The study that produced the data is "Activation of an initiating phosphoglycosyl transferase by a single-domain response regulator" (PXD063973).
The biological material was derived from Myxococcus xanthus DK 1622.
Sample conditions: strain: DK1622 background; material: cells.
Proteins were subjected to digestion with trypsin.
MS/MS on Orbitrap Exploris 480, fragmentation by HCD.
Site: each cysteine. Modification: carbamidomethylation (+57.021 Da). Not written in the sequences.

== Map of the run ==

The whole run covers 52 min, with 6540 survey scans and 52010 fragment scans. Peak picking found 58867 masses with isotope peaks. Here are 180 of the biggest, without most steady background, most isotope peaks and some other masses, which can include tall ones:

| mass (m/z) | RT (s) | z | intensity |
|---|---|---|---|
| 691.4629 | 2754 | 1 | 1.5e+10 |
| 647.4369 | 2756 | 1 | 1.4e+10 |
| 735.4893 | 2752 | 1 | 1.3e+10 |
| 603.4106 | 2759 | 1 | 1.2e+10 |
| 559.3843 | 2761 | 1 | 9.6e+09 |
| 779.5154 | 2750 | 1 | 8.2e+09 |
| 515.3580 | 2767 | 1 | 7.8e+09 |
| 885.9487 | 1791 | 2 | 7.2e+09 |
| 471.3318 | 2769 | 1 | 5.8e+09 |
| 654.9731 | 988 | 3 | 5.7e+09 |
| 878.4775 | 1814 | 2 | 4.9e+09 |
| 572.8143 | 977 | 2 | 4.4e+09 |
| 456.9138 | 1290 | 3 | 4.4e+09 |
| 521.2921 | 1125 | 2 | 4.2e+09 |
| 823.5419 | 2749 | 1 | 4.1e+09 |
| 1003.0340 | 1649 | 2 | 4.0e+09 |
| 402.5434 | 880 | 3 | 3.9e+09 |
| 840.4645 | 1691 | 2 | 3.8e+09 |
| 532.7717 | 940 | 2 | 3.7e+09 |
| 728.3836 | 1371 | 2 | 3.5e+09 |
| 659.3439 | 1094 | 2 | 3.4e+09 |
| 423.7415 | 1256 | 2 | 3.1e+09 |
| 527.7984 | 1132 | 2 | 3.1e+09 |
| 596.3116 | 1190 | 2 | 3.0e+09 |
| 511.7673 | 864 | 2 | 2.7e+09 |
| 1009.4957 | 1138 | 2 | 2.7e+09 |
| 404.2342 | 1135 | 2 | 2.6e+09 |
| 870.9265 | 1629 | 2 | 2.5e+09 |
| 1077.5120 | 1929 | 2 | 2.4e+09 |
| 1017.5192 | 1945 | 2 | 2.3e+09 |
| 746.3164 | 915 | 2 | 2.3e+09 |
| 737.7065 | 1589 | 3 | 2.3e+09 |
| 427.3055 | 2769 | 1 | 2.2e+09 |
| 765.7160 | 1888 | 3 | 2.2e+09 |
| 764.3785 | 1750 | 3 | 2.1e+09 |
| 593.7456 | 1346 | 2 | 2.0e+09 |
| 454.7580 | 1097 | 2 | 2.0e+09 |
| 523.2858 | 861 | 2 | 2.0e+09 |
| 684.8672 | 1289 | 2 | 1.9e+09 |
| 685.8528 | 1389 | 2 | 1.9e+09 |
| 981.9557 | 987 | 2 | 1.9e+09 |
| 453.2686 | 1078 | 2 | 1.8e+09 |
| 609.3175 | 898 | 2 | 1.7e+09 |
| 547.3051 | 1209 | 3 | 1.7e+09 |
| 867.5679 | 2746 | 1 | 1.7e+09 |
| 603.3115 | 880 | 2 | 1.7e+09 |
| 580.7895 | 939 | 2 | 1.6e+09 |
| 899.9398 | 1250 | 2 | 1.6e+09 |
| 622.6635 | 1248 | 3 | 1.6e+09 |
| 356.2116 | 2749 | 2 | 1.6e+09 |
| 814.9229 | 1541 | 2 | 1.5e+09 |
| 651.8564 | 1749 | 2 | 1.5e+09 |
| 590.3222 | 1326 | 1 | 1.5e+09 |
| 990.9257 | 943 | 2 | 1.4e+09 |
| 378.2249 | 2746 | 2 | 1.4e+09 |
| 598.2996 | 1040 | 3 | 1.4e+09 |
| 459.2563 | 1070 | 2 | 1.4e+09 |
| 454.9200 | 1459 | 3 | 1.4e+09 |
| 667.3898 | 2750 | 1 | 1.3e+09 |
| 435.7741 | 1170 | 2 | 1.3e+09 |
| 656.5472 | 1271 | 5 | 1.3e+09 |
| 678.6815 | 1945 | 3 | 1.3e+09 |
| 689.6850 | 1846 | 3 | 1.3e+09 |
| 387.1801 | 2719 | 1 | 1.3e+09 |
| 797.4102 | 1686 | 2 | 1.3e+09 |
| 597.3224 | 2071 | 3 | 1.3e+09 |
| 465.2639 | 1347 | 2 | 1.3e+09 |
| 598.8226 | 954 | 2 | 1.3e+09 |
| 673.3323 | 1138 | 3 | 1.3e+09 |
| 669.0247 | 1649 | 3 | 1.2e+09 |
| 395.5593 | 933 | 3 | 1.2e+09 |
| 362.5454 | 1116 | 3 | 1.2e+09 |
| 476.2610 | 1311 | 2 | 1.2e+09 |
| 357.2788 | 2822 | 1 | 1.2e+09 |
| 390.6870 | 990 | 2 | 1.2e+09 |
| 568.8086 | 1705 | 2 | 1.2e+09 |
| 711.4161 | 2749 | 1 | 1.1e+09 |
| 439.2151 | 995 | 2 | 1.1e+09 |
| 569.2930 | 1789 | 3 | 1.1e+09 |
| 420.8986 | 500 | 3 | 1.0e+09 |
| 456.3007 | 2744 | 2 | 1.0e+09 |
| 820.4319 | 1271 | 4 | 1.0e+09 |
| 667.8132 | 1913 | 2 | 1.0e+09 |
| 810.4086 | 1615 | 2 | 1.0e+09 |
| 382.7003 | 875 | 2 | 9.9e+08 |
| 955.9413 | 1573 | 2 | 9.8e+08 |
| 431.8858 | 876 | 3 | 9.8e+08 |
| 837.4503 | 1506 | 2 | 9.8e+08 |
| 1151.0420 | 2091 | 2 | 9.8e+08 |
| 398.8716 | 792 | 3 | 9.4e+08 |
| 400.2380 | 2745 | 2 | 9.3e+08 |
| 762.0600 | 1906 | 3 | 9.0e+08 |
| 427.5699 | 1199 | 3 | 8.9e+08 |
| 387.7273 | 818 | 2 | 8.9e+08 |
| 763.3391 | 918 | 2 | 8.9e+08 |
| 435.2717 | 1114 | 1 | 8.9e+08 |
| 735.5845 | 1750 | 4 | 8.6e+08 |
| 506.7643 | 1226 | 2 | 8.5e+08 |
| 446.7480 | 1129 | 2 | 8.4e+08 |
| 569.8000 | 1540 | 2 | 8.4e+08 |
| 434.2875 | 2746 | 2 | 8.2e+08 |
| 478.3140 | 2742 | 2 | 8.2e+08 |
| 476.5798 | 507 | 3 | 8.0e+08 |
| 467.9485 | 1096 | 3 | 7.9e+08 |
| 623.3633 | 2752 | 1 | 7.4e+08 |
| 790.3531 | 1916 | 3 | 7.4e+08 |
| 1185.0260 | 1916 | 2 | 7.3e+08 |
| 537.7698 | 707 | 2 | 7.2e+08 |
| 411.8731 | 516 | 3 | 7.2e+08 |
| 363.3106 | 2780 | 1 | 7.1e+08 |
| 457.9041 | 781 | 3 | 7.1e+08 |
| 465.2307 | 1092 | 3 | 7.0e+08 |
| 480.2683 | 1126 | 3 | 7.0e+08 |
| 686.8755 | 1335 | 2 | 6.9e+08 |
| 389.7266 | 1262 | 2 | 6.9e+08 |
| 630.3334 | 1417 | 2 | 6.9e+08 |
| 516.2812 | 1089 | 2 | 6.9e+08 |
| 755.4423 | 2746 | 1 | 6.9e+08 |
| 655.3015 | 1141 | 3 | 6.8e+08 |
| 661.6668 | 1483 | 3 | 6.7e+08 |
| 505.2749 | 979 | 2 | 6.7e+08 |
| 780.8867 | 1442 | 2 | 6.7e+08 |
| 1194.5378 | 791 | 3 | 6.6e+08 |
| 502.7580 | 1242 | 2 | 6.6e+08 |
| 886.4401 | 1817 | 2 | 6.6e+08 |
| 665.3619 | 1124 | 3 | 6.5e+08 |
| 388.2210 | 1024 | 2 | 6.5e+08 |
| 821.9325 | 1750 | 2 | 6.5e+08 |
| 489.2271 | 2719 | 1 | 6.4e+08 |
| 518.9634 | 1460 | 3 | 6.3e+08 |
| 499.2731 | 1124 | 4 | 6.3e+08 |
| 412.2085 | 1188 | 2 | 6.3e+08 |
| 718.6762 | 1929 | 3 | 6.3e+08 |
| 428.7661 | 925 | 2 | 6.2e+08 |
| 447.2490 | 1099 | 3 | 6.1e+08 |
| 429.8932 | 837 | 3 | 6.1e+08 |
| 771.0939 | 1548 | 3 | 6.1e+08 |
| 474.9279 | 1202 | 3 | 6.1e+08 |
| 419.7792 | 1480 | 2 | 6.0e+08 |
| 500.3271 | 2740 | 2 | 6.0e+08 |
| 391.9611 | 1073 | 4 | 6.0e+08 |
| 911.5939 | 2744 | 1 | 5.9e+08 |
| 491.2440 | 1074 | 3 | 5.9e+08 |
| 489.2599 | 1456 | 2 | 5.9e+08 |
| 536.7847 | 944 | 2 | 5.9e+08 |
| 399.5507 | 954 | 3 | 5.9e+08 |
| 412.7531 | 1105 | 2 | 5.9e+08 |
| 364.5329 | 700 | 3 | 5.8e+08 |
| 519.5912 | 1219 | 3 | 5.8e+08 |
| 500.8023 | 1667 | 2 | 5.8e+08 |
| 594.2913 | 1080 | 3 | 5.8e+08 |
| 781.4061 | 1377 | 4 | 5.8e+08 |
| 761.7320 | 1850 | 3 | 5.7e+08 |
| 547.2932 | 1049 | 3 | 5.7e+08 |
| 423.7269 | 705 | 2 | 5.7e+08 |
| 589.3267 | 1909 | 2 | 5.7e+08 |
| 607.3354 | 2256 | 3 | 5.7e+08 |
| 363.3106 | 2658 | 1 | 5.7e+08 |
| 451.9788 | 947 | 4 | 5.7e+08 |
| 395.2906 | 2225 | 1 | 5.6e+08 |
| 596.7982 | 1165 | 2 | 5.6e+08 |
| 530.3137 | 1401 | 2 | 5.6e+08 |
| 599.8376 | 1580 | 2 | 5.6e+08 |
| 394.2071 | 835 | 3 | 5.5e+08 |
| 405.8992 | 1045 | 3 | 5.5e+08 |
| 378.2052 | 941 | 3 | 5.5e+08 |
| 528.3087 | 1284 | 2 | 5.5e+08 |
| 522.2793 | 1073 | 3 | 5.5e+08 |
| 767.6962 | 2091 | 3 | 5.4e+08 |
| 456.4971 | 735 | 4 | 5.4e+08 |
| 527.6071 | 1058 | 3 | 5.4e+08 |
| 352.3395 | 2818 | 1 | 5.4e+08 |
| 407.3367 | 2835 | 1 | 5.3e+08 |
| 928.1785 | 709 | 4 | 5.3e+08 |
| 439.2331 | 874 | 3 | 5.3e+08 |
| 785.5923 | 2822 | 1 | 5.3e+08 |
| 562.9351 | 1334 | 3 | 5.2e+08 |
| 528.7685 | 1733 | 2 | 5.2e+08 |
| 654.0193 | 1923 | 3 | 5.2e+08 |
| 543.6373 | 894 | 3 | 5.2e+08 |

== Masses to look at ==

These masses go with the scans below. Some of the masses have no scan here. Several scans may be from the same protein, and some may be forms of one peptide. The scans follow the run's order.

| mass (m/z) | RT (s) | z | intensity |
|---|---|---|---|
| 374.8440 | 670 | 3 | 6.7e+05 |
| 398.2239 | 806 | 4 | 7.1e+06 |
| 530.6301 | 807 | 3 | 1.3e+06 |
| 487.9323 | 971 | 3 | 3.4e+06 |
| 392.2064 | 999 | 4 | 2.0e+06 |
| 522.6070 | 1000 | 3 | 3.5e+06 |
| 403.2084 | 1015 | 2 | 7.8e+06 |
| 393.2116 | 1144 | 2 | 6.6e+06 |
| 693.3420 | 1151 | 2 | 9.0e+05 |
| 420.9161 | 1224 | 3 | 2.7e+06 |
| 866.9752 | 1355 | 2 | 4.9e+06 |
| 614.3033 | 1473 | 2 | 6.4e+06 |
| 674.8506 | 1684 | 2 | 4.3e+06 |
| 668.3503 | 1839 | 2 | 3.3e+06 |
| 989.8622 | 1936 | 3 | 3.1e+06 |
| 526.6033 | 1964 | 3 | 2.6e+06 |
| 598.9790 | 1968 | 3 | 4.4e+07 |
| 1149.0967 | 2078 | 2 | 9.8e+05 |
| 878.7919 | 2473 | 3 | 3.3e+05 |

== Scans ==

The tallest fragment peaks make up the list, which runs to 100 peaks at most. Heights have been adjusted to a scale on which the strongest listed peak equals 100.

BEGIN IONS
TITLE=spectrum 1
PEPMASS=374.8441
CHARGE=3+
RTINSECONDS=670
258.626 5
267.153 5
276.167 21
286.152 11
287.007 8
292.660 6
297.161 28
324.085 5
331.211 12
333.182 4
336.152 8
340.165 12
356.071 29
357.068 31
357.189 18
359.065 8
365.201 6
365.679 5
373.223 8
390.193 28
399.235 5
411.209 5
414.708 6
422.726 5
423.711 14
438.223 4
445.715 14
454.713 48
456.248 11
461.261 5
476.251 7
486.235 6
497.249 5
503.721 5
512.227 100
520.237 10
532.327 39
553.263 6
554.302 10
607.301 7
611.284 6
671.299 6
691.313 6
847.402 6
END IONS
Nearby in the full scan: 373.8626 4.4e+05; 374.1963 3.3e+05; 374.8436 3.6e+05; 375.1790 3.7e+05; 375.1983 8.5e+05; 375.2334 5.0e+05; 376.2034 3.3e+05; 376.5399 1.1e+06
Ranked matches: {"VDEADDFRR": "firm, 99%"}
Marked peaks: 512.227 [y8++], 454.713 [y7++], 297.161 [y4++], 390.193 [y6++], 445.715 [y7-H2O++], 691.313 [y5-NH3], 503.721 [y8-NH3++], 461.261 [y3-NH3]

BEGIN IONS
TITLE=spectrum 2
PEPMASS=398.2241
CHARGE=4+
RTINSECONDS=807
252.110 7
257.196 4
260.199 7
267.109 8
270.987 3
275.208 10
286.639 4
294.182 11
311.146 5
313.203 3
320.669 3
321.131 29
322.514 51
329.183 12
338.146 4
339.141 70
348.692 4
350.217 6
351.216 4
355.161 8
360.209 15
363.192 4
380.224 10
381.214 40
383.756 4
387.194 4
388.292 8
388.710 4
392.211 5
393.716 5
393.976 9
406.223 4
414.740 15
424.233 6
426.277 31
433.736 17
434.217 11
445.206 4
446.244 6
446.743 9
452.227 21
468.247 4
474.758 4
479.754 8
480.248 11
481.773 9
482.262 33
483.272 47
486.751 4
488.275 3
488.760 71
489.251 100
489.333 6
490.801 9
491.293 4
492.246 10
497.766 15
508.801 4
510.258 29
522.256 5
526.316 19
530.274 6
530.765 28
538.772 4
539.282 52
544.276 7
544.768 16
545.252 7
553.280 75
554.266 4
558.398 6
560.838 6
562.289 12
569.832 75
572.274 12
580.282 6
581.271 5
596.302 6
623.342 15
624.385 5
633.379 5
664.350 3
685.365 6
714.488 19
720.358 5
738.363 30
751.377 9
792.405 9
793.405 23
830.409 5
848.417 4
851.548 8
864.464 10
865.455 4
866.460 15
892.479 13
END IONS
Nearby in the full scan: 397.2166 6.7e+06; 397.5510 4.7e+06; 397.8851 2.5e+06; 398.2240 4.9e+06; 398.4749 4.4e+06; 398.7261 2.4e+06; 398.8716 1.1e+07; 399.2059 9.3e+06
Ranked matches: {"HGGSISAEHGVGLLKK": "firm, 99%"}
Marked peaks: 569.832 [y11++], 339.141 [b4], 426.277 [y8++], 321.131 [b4-H2O], 452.227 [b5], 526.316 [y10++], 714.488 [y7], 434.217 [b5-H2O], 275.208 [y2], 380.224 [y11+++], 490.801 [y9++], 388.292 [y3], 851.548 [y8], 252.110 [b3], 545.252 [b12++], 424.233 [a5], 558.398 [y5], 311.146 [a4], 338.146 [int AEH], 257.196 [y2-H2O], 351.216 [y10+++]
Apparently also in the isolation window: AEQKDLESFK, 3+, precursor 398.87. Ions: 294.182 [y2], 381.214 [y3], 510.258 [y4], 623.342 [y5], 738.363 [y6], 866.460 [y7]

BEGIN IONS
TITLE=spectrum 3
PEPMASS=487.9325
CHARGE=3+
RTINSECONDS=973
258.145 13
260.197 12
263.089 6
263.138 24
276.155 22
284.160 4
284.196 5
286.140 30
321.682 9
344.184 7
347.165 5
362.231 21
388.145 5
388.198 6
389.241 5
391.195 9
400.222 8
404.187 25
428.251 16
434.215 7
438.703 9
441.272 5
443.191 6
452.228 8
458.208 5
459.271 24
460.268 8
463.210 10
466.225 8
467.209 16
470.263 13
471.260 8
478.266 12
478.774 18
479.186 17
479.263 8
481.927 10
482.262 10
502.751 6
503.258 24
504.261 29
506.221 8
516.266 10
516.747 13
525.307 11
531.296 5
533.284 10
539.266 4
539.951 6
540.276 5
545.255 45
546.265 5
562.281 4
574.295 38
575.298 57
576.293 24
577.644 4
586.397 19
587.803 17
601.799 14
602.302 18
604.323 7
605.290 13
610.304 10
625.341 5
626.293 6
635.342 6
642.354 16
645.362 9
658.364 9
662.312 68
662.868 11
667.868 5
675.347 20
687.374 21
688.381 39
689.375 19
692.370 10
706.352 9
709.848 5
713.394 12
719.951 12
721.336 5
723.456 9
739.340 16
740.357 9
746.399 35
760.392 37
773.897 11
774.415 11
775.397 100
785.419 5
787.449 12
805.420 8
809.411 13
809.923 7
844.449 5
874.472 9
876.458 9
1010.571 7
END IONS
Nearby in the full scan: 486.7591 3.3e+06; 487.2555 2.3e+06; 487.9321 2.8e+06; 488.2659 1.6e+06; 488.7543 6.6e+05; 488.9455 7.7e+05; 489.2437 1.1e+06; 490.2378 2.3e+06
Against scan 2, this peptide measures about 128.09 Da lighter. Shared peaks include scan 2's b5 and b12++. Shifted by that mass, divided by the ion's charge: scan 2's y3 to 260.197 (y2 here), y7 to 586.397 (y6 here), y8 to 723.456 (y7 here), y8++ to 362.231 (y7++ here).
Ranked matches: {"HGGSISAEHGVGLLK": "firm, 99%"}
Marked peaks: 545.255 [b12++], 362.231 [y7++], 586.397 [y6], 602.302 [b13++ M+1], 739.340 [b8], 467.209 [b10++], 601.799 [b13++], 516.747 [b11++], 260.197 [y2], 662.868 [y14++], 482.262 [parent-NH3+++], 481.927 [parent-H2O+++], 610.304 [b7], 723.456 [y7], 438.703 [b9++], 452.228 [b5], 434.215 [b5-H2O], 1010.571 [y10], 721.336 [b8-H2O], 458.208 [b10-H2O++], 625.341 [y13-H2O++], 539.266 [b6]
Apparently also in the isolation window: VVIGVDSER, 2+, precursor 487.27. Ions: 391.195 [y3], 506.221 [y4], 605.290 [y5], 662.312 [y6], 775.397 [y7], 874.472 [y8]

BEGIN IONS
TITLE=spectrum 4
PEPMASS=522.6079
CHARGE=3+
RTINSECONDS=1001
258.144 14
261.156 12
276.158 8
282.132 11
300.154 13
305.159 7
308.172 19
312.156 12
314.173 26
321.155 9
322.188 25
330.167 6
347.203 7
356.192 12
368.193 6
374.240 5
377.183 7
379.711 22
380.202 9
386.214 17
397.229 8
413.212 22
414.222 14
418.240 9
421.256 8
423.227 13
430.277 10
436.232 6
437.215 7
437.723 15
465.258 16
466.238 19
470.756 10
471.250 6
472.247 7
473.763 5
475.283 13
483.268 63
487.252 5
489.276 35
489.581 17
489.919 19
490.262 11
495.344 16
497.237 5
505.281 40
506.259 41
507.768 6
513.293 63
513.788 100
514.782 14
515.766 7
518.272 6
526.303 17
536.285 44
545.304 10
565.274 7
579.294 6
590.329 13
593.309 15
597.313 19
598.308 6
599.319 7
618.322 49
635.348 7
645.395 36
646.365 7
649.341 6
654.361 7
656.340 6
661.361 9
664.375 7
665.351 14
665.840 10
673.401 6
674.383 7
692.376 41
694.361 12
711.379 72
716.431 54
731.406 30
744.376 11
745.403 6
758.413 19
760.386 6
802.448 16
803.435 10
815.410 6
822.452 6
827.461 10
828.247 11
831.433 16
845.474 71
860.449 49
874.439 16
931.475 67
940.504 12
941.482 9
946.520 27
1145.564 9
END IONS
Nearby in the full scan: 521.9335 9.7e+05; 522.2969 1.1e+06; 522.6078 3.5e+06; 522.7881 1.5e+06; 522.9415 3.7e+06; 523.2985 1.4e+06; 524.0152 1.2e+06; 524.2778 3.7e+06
Ranked matches: {"VHAIDVGYGQLHEK": "firm, 99%"}
Marked peaks: 711.379 [y6], 931.475 [y8], 536.285 [b5], 692.376 [b7], 322.188 [int HAI], 413.212 [y3], 308.172 [b3], 466.238 [y8++], 526.303 [y4], 874.439 [y7], 437.723 [y7++], 258.144 [y2-H2O], 665.351 [y12++], 300.154 [int AID], 356.192 [y6++], 694.361 [y6-NH3], 1145.564 [y10], 421.256 [b4], 276.158 [y2], 654.361 [y5], 377.183 [int VGYG], 635.348 [b6], 664.375 [a7], 515.766 [y9++], 437.215 [int HAID], 656.340 [y12-H2O++], 518.272 [b5-H2O], 436.232 [int GQLH]
Apparently also in the isolation window: GGGPVEKPVFNPPNR, 3+, precursor 522.28. Ions: 368.193 [b5], 386.214 [y3], 483.268 [y4], 497.237 [b6], 597.313 [y5], 744.376 [y6], 940.504 [y8]

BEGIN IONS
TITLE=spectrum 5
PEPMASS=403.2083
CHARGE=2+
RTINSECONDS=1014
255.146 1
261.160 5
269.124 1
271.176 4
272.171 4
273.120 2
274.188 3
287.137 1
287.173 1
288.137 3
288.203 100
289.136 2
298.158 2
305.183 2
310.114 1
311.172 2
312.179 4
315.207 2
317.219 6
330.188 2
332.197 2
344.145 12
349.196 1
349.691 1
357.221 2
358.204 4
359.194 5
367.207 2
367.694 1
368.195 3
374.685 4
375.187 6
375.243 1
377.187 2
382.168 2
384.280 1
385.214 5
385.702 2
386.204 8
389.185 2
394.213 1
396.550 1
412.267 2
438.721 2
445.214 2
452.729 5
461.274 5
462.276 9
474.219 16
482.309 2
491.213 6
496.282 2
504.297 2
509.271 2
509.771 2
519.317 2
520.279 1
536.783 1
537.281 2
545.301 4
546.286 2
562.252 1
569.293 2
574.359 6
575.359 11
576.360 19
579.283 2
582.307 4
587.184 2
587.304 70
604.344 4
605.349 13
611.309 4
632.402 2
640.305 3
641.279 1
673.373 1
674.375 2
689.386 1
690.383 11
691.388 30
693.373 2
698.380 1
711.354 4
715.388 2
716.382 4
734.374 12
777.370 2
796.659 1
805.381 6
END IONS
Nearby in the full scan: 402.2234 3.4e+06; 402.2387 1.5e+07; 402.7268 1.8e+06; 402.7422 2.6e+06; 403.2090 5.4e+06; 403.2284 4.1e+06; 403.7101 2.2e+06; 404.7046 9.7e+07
Ranked matches: not identified

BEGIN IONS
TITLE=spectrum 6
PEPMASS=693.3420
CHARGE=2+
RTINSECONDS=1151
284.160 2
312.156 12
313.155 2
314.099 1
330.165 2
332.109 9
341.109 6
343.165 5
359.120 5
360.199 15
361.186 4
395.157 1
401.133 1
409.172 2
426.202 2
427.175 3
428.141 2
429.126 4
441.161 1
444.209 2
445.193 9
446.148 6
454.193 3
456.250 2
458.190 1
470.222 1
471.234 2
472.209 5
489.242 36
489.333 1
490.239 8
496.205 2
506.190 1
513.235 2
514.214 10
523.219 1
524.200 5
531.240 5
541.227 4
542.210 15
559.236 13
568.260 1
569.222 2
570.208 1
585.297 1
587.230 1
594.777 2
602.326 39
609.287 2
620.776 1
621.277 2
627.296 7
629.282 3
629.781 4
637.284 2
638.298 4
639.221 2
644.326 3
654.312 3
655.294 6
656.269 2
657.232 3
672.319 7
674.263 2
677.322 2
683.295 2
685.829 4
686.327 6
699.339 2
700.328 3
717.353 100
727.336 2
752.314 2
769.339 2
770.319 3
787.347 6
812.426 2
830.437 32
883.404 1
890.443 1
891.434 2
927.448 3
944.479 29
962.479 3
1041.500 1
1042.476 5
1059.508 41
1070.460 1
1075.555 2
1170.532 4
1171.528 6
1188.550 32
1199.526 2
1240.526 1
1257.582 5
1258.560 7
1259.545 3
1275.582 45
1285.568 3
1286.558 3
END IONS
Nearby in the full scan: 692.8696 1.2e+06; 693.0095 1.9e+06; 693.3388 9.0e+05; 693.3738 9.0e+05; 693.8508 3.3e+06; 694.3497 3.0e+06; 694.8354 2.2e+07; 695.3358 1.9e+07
Ranked matches: unidentified

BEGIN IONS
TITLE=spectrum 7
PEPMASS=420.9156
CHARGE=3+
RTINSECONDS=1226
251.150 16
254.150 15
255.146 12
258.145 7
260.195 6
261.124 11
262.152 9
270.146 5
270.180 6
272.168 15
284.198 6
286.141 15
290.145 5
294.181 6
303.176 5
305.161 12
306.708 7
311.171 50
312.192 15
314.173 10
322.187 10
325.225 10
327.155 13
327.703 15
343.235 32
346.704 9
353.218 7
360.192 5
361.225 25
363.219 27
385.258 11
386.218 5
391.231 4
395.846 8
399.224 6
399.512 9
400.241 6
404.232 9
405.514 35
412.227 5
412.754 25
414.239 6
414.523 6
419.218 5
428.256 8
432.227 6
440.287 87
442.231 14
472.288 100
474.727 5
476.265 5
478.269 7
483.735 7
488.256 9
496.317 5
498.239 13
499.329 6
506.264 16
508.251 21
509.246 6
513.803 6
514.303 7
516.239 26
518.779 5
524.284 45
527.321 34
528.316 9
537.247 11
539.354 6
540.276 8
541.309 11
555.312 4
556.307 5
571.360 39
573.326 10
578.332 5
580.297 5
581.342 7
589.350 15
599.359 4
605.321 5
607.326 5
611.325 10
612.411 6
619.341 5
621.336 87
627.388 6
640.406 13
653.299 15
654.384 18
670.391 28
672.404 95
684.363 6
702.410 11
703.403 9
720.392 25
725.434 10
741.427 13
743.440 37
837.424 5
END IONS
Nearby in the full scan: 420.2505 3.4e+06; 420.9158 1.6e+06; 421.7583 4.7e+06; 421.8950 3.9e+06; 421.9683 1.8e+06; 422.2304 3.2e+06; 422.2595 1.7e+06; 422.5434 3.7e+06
Ranked matches: {"LKGEVLPYVSR": "good, 85%"}
Marked peaks: 621.336 [y5], 311.171 [y5++], 524.284 [y4], 527.321 [b5], 361.225 [y3], 312.192 [b6-NH3++], 640.406 [b6], 262.152 [y2], 428.256 [b4], 499.329 [a5], 612.411 [a6]
Apparently also in the isolation window: TIKETFVPPVK, 3+, precursor 420.25. Ions: 343.235 [b3], 440.287 [y4], 539.354 [y5], 573.326 [b5], 720.392 [b6]

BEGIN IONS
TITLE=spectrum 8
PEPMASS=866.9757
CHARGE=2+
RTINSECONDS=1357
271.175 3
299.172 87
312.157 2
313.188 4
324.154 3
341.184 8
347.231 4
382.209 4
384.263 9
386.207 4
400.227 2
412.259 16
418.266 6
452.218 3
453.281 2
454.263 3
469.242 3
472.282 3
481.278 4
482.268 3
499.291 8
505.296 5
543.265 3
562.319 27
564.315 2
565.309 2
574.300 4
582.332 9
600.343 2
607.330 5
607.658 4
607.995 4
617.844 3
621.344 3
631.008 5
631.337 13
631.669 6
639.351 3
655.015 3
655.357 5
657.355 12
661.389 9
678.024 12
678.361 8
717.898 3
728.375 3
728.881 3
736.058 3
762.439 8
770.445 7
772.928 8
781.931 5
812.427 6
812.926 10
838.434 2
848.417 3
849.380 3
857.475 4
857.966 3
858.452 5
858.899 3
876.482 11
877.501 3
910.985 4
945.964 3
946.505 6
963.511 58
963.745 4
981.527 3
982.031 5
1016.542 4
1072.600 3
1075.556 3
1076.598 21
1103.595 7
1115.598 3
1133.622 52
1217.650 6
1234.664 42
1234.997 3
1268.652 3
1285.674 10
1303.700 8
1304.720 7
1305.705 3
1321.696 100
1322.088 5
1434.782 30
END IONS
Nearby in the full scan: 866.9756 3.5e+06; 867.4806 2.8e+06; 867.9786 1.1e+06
Ranked matches: unknown

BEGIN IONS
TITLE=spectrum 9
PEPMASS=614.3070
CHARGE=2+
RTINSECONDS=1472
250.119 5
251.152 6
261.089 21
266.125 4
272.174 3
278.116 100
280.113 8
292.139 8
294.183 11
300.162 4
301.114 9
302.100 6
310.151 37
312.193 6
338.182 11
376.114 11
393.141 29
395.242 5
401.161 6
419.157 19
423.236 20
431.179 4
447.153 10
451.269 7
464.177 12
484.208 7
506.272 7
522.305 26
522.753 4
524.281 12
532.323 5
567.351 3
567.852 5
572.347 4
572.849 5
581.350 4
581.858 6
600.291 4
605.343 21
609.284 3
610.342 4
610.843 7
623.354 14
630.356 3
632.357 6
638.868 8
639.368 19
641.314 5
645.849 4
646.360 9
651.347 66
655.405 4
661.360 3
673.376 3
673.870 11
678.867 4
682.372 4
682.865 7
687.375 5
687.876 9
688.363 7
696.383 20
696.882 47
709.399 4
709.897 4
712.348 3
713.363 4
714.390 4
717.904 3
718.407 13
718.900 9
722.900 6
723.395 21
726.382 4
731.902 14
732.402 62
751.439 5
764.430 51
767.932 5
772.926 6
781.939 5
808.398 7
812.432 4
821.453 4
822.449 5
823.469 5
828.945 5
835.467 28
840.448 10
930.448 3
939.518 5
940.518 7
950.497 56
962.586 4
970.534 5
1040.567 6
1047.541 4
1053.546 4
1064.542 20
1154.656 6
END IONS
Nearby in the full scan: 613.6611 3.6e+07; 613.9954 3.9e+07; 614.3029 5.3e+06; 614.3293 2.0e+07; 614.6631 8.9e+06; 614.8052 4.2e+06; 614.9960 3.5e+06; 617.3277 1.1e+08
Ranked matches: {"YNDAIEALYR": "good, 90%"}
Marked peaks: 278.116 [b2], 651.347 [y5], 950.497 [y8], 764.430 [y6], 393.141 [b3], 835.467 [y7], 522.305 [y4], 261.089 [b2-NH3], 1064.542 [y9], 464.177 [b4], 376.114 [b3-NH3], 338.182 [y2], 447.153 [b4-NH3], 301.114 [int NDA], 451.269 [y3], 250.119 [a2]

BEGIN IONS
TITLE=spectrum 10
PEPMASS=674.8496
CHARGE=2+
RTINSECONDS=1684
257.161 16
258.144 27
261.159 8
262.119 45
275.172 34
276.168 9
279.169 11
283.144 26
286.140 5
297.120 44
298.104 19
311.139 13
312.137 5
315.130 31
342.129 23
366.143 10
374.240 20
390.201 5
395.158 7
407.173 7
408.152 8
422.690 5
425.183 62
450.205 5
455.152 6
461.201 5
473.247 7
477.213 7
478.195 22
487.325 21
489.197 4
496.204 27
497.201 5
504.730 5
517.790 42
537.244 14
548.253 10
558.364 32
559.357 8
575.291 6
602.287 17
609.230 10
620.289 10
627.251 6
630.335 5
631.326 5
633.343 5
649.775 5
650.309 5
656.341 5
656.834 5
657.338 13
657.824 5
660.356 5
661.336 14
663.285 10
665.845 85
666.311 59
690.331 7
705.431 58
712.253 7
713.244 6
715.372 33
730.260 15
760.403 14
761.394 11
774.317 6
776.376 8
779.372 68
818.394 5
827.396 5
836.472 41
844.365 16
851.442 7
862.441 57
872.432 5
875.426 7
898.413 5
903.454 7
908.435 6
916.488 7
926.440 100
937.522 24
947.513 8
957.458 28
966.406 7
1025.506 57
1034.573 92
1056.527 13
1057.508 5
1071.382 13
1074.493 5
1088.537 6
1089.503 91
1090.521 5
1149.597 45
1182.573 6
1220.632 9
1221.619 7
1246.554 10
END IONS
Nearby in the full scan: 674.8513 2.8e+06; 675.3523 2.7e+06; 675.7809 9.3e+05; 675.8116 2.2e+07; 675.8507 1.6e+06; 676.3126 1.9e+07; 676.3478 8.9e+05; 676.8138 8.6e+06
Ranked matches: {"QADPTMFALVQK": "firm, 99%"}
Marked peaks: 1034.573 [y9], 665.845 [parent-H2O++], 705.431 [y6], 1149.597 [y10], 297.120 [b3-H2O], 517.790 [y9++], 836.472 [y7], 275.172 [y2], 558.364 [y5], 315.130 [b3], 957.458 [b9-H2O], 258.144 [y2-NH3], 496.204 [b5-NH3], 937.522 [y8], 487.325 [y4], 374.240 [y3], 298.104 [b3-NH3], 844.365 [b8-H2O], 257.161 [y2-H2O], 661.336 [int PTMFAL], 1056.527 [b10-H2O], 548.253 [int PTMFA], 1220.632 [y11], 395.158 [b4-NH3], 774.317 [b7-NH3], 627.251 [b6-NH3], 1057.508 [b10-NH3]
Apparently also in the isolation window: NFYFLEM(ox)NTR, 2+, precursor 675.81. Ions: 262.119 [b2], 276.168 [y2], 425.183 [b3], 537.244 [y4], 779.372 [y6], 926.440 [y7], 1089.503 [y8]

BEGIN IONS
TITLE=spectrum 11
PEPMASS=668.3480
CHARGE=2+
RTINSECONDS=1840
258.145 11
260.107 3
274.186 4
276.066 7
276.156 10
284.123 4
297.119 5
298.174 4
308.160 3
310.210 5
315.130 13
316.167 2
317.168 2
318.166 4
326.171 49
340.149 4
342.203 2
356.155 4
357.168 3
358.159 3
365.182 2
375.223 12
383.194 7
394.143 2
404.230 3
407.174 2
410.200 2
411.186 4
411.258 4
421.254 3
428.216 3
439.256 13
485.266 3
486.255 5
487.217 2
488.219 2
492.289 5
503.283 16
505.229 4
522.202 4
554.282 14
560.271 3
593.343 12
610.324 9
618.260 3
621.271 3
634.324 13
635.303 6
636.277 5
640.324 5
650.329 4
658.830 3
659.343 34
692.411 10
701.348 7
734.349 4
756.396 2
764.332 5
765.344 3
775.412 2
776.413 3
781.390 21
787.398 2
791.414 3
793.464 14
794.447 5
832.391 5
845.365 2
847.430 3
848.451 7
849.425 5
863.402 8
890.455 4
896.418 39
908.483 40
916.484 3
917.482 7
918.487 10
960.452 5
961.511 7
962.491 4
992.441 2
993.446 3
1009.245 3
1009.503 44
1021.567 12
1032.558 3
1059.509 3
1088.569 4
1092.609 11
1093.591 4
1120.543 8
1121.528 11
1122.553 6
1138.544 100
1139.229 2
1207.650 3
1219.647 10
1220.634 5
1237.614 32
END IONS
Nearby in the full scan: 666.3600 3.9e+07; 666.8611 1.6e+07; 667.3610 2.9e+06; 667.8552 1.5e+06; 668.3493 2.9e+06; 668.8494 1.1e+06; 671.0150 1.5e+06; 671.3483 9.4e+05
Ranked matches: {"QDAIDTVTAFVR": "firm, 99%"}
Marked peaks: 908.483 [y8], 659.343 [parent-H2O++], 793.464 [y7], 315.130 [b3], 593.343 [y5], 1021.567 [y9], 1092.609 [y10], 692.411 [y6], 492.289 [y4], 297.119 [b3-H2O], 274.186 [y2], 411.186 [b4-NH3], 428.216 [b4], 1207.650 [y11], 404.230 [y3-NH3], 421.254 [y3], 410.200 [b4-H2O]

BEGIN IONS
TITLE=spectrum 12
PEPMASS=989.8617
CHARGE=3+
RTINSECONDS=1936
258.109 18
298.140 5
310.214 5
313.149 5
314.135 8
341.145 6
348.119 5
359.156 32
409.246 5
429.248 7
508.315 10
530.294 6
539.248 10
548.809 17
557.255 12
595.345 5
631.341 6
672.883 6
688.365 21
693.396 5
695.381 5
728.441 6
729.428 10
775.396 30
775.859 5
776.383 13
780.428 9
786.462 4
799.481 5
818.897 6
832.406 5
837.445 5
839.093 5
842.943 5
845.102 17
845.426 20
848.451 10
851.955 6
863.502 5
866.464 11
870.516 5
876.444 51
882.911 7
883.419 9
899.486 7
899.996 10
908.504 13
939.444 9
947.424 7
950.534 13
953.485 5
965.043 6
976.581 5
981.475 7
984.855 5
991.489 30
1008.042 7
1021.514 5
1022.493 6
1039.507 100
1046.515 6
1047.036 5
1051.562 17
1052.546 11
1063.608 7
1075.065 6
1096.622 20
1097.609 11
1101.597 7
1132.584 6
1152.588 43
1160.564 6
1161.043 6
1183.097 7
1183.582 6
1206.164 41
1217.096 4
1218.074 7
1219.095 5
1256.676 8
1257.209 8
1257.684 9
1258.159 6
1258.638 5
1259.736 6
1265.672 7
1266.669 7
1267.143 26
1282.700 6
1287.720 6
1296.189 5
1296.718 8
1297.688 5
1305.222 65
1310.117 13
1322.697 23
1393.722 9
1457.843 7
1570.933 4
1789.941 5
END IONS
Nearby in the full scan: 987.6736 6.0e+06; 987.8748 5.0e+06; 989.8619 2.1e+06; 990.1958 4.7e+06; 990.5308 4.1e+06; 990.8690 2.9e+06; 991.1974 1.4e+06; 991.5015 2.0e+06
Ranked matches: {"GAETPTPLVSPKPADLAGLIYTSGTTGQPK": "firm, 99%"}
Marked peaks: 1039.507 [y10], 1305.222 [y26++], 876.444 [y9], 1152.588 [y11], 1206.164 [y24++], 359.156 [b4], 775.396 [y8], 1322.697 [y13], 688.365 [y7], 258.109 [b3], 1051.562 [y21++], 908.504 [b19++], 557.255 [b6], 866.464 [b9], 539.248 [b6-H2O], 508.315 [int PTPLV], 899.996 [b19-NH3++], 848.451 [b9-H2O], 1393.722 [y14], 1257.684 [b13-H2O], 1256.676 [y25++], 1296.718 [y26-NH3++], 1008.042 [y20++], 899.486 [b19-H2O++], 1266.669 [y12 M+1], 429.248 [y4], 1265.672 [y12], 341.145 [b4-H2O], 965.043 [b20++], 631.341 [y6], 851.955 [b18++], 530.294 [y5], 1022.493 [y10-NH3], 1789.941 [y18], 409.246 [int PTPL], 953.485 [b10], 595.345 [int PTPLVS], 310.214 [int PLV], 842.943 [b18-H2O++]

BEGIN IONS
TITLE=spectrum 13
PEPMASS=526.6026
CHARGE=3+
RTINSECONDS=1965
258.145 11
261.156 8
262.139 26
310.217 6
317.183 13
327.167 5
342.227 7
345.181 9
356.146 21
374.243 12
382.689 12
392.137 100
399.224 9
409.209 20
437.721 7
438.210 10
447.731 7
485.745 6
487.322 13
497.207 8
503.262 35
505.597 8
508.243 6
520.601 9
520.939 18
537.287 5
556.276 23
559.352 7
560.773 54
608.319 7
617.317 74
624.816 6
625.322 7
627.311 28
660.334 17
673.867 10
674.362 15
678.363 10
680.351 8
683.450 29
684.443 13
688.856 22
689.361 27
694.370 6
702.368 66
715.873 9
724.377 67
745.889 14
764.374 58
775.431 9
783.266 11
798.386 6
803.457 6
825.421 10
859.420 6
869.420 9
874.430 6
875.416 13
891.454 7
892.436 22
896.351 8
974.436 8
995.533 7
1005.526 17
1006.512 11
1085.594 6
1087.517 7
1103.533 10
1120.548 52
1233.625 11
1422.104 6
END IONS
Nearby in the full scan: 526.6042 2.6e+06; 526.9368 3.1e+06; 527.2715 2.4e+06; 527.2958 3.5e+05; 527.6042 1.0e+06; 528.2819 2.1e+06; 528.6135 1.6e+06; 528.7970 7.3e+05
Ranked matches: {"SSGLLDLQHAFFDK": "firm, 99%"}
Marked peaks: 617.317 [y10++], 702.368 [y12++], 764.374 [y6], 560.773 [y9++], 1120.548 [y9], 503.262 [y8++], 627.311 [y5], 262.139 [y2], 556.276 [y4], 892.436 [y7], 409.209 [y3], 1005.526 [y8], 745.889 [y13++], 875.416 [y7-NH3], 317.183 [a4], 382.689 [y6++], 1233.625 [y10], 258.145 [int SGL], 673.867 [y11++], 438.210 [y7-NH3++], 1103.533 [y9-NH3], 345.181 [b4], 520.601 [parent-H2O+++], 399.224 [int GLLD], 608.319 [y10-H2O++], 437.721 [y7-H2O++], 874.430 [y7-H2O], 327.167 [b4-H2O]

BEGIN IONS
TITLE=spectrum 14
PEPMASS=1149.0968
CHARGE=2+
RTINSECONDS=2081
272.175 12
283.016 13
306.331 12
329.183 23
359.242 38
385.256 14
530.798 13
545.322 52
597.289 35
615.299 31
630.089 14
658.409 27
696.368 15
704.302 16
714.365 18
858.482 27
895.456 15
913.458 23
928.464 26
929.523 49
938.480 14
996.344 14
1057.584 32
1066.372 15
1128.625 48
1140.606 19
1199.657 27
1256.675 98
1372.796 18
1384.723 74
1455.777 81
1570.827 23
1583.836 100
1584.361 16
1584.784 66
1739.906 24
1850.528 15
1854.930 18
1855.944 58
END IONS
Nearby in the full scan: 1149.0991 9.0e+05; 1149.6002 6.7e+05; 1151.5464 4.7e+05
Ranked matches: {"ELVTDGVQAQGAAQAAELWALR": "firm, 99%"}
Marked peaks: 1583.836 [y15], 1256.675 [y12], 1455.777 [y14], 1384.723 [y13], 545.322 [y4], 929.523 [y8], 1128.625 [y10], 359.242 [y3], 597.289 [b6-H2O], 1057.584 [y9], 615.299 [b6], 658.409 [y5], 858.482 [y7], 1199.657 [y11], 1739.906 [y17], 913.458 [b9], 1140.606 [parent-NH3++], 714.365 [b7], 1854.930 [y18], 696.368 [b7-H2O], 895.456 [b9-H2O]

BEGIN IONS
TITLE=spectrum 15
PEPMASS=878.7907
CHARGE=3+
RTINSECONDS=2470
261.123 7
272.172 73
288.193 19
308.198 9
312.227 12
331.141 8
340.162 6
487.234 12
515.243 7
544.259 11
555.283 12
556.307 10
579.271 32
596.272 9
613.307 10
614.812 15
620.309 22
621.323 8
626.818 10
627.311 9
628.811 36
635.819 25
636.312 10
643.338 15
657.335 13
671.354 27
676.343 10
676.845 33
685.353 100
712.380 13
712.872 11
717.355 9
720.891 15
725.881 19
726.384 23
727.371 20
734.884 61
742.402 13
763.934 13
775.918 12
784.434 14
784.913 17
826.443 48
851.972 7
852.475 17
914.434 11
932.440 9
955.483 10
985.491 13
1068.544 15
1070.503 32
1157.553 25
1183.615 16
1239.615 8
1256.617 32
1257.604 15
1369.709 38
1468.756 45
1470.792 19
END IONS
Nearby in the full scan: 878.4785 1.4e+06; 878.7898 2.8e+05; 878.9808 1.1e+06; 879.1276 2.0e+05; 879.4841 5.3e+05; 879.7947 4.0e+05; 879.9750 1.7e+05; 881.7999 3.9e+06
Ranked matches: {"AAMAQALMGSPPLVLLDEPTAGLDPR": "good, 90%"}
Marked peaks: 272.172 [y2], 826.443 [y8], 1070.503 [y10], 1183.615 [y11], 657.335 [b7], 544.259 [b6], 914.434 [b10-H2O], 955.483 [y9], 308.198 [int PPL], 932.440 [b10], 1239.615 [b13], 331.141 [int MAQ], 851.972 [y16++]
Apparently also in the isolation window: VKEAQSVNEGDVLVVLG, 2+, precursor 878.48. Ions: 288.193 [y3], 556.307 [b5], 643.338 [b6], 985.491 [b9], 1256.617 [b12], 1468.756 [b14]

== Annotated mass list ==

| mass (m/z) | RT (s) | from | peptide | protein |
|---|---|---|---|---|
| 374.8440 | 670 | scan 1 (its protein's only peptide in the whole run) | VDEADDFRR | Outer membrane protein beta-barrel domain-containing protein (Q1D3C1) (rests on one peptide) |
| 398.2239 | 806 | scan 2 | HGGSISAEHGVGLLKK | Oxidoreductase, FAD-binding (Q1CYP2) |
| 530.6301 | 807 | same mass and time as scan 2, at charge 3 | HGGSISAEHGVGLLKK | Oxidoreductase, FAD-binding (Q1CYP2) |
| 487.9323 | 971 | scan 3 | HGGSISAEHGVGLLK | Oxidoreductase, FAD-binding (Q1CYP2) |
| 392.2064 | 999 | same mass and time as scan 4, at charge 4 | VHAIDVGYGQLHEK | Hemolysin A (Q1D3G5) |
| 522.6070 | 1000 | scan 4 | VHAIDVGYGQLHEK | Hemolysin A (Q1D3G5) |
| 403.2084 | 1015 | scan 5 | unknown | - |
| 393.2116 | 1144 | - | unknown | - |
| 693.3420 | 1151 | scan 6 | unknown | - |
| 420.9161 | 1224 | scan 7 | LKGEVLPYVSR | Hemolysin A (Q1D3G5) |
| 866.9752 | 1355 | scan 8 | unknown | - |
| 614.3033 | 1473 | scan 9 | YNDAIEALYR | Long-chain-fatty-acid--CoA ligase (Q1D9B8) |
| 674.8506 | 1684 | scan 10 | QADPTMFALVQK | Oxidoreductase, FAD-binding (Q1CYP2) |
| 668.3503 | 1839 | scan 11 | QDAIDTVTAFVR | Hemolysin A (Q1D3G5) |
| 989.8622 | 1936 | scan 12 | GAETPTPLVSPKPADLAGLIYTSGTTGQPK | Long-chain-fatty-acid--CoA ligase (Q1D9B8) |
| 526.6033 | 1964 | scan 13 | SSGLLDLQHAFFDK | Long-chain-fatty-acid--CoA ligase (Q1D9B8) |
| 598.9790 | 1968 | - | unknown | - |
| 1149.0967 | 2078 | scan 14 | ELVTDGVQAQGAAQAAELWALR | Oxidoreductase, FAD-binding (Q1CYP2) |
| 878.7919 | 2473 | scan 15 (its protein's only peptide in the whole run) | AAMAQALMGSPPLVLLDEPTAGLDPR | ABC transporter, ATP-binding protein (Q1D7G4) (rests on one peptide) |

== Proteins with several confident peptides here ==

- Scans 2, 3, 10 and 14: 4 peptides of Oxidoreductase, FAD-binding (MXAN_6357, Q1CYP2). These scans cover residues 307-328 and 405-432 of its 468 residues.
- Scans 4, 7 and 11: 3 peptides of Hemolysin A (MXAN_4642, Q1D3G5). These scans cover residues 55-65, 108-121 and 205-216 of its 246 residues.
- Scans 9, 12 and 13: 3 peptides of Long-chain-fatty-acid--CoA ligase (MXAN_2536, Q1D9B8). These scans cover residues 156-185, 308-321 and 585-594 of its 604 residues.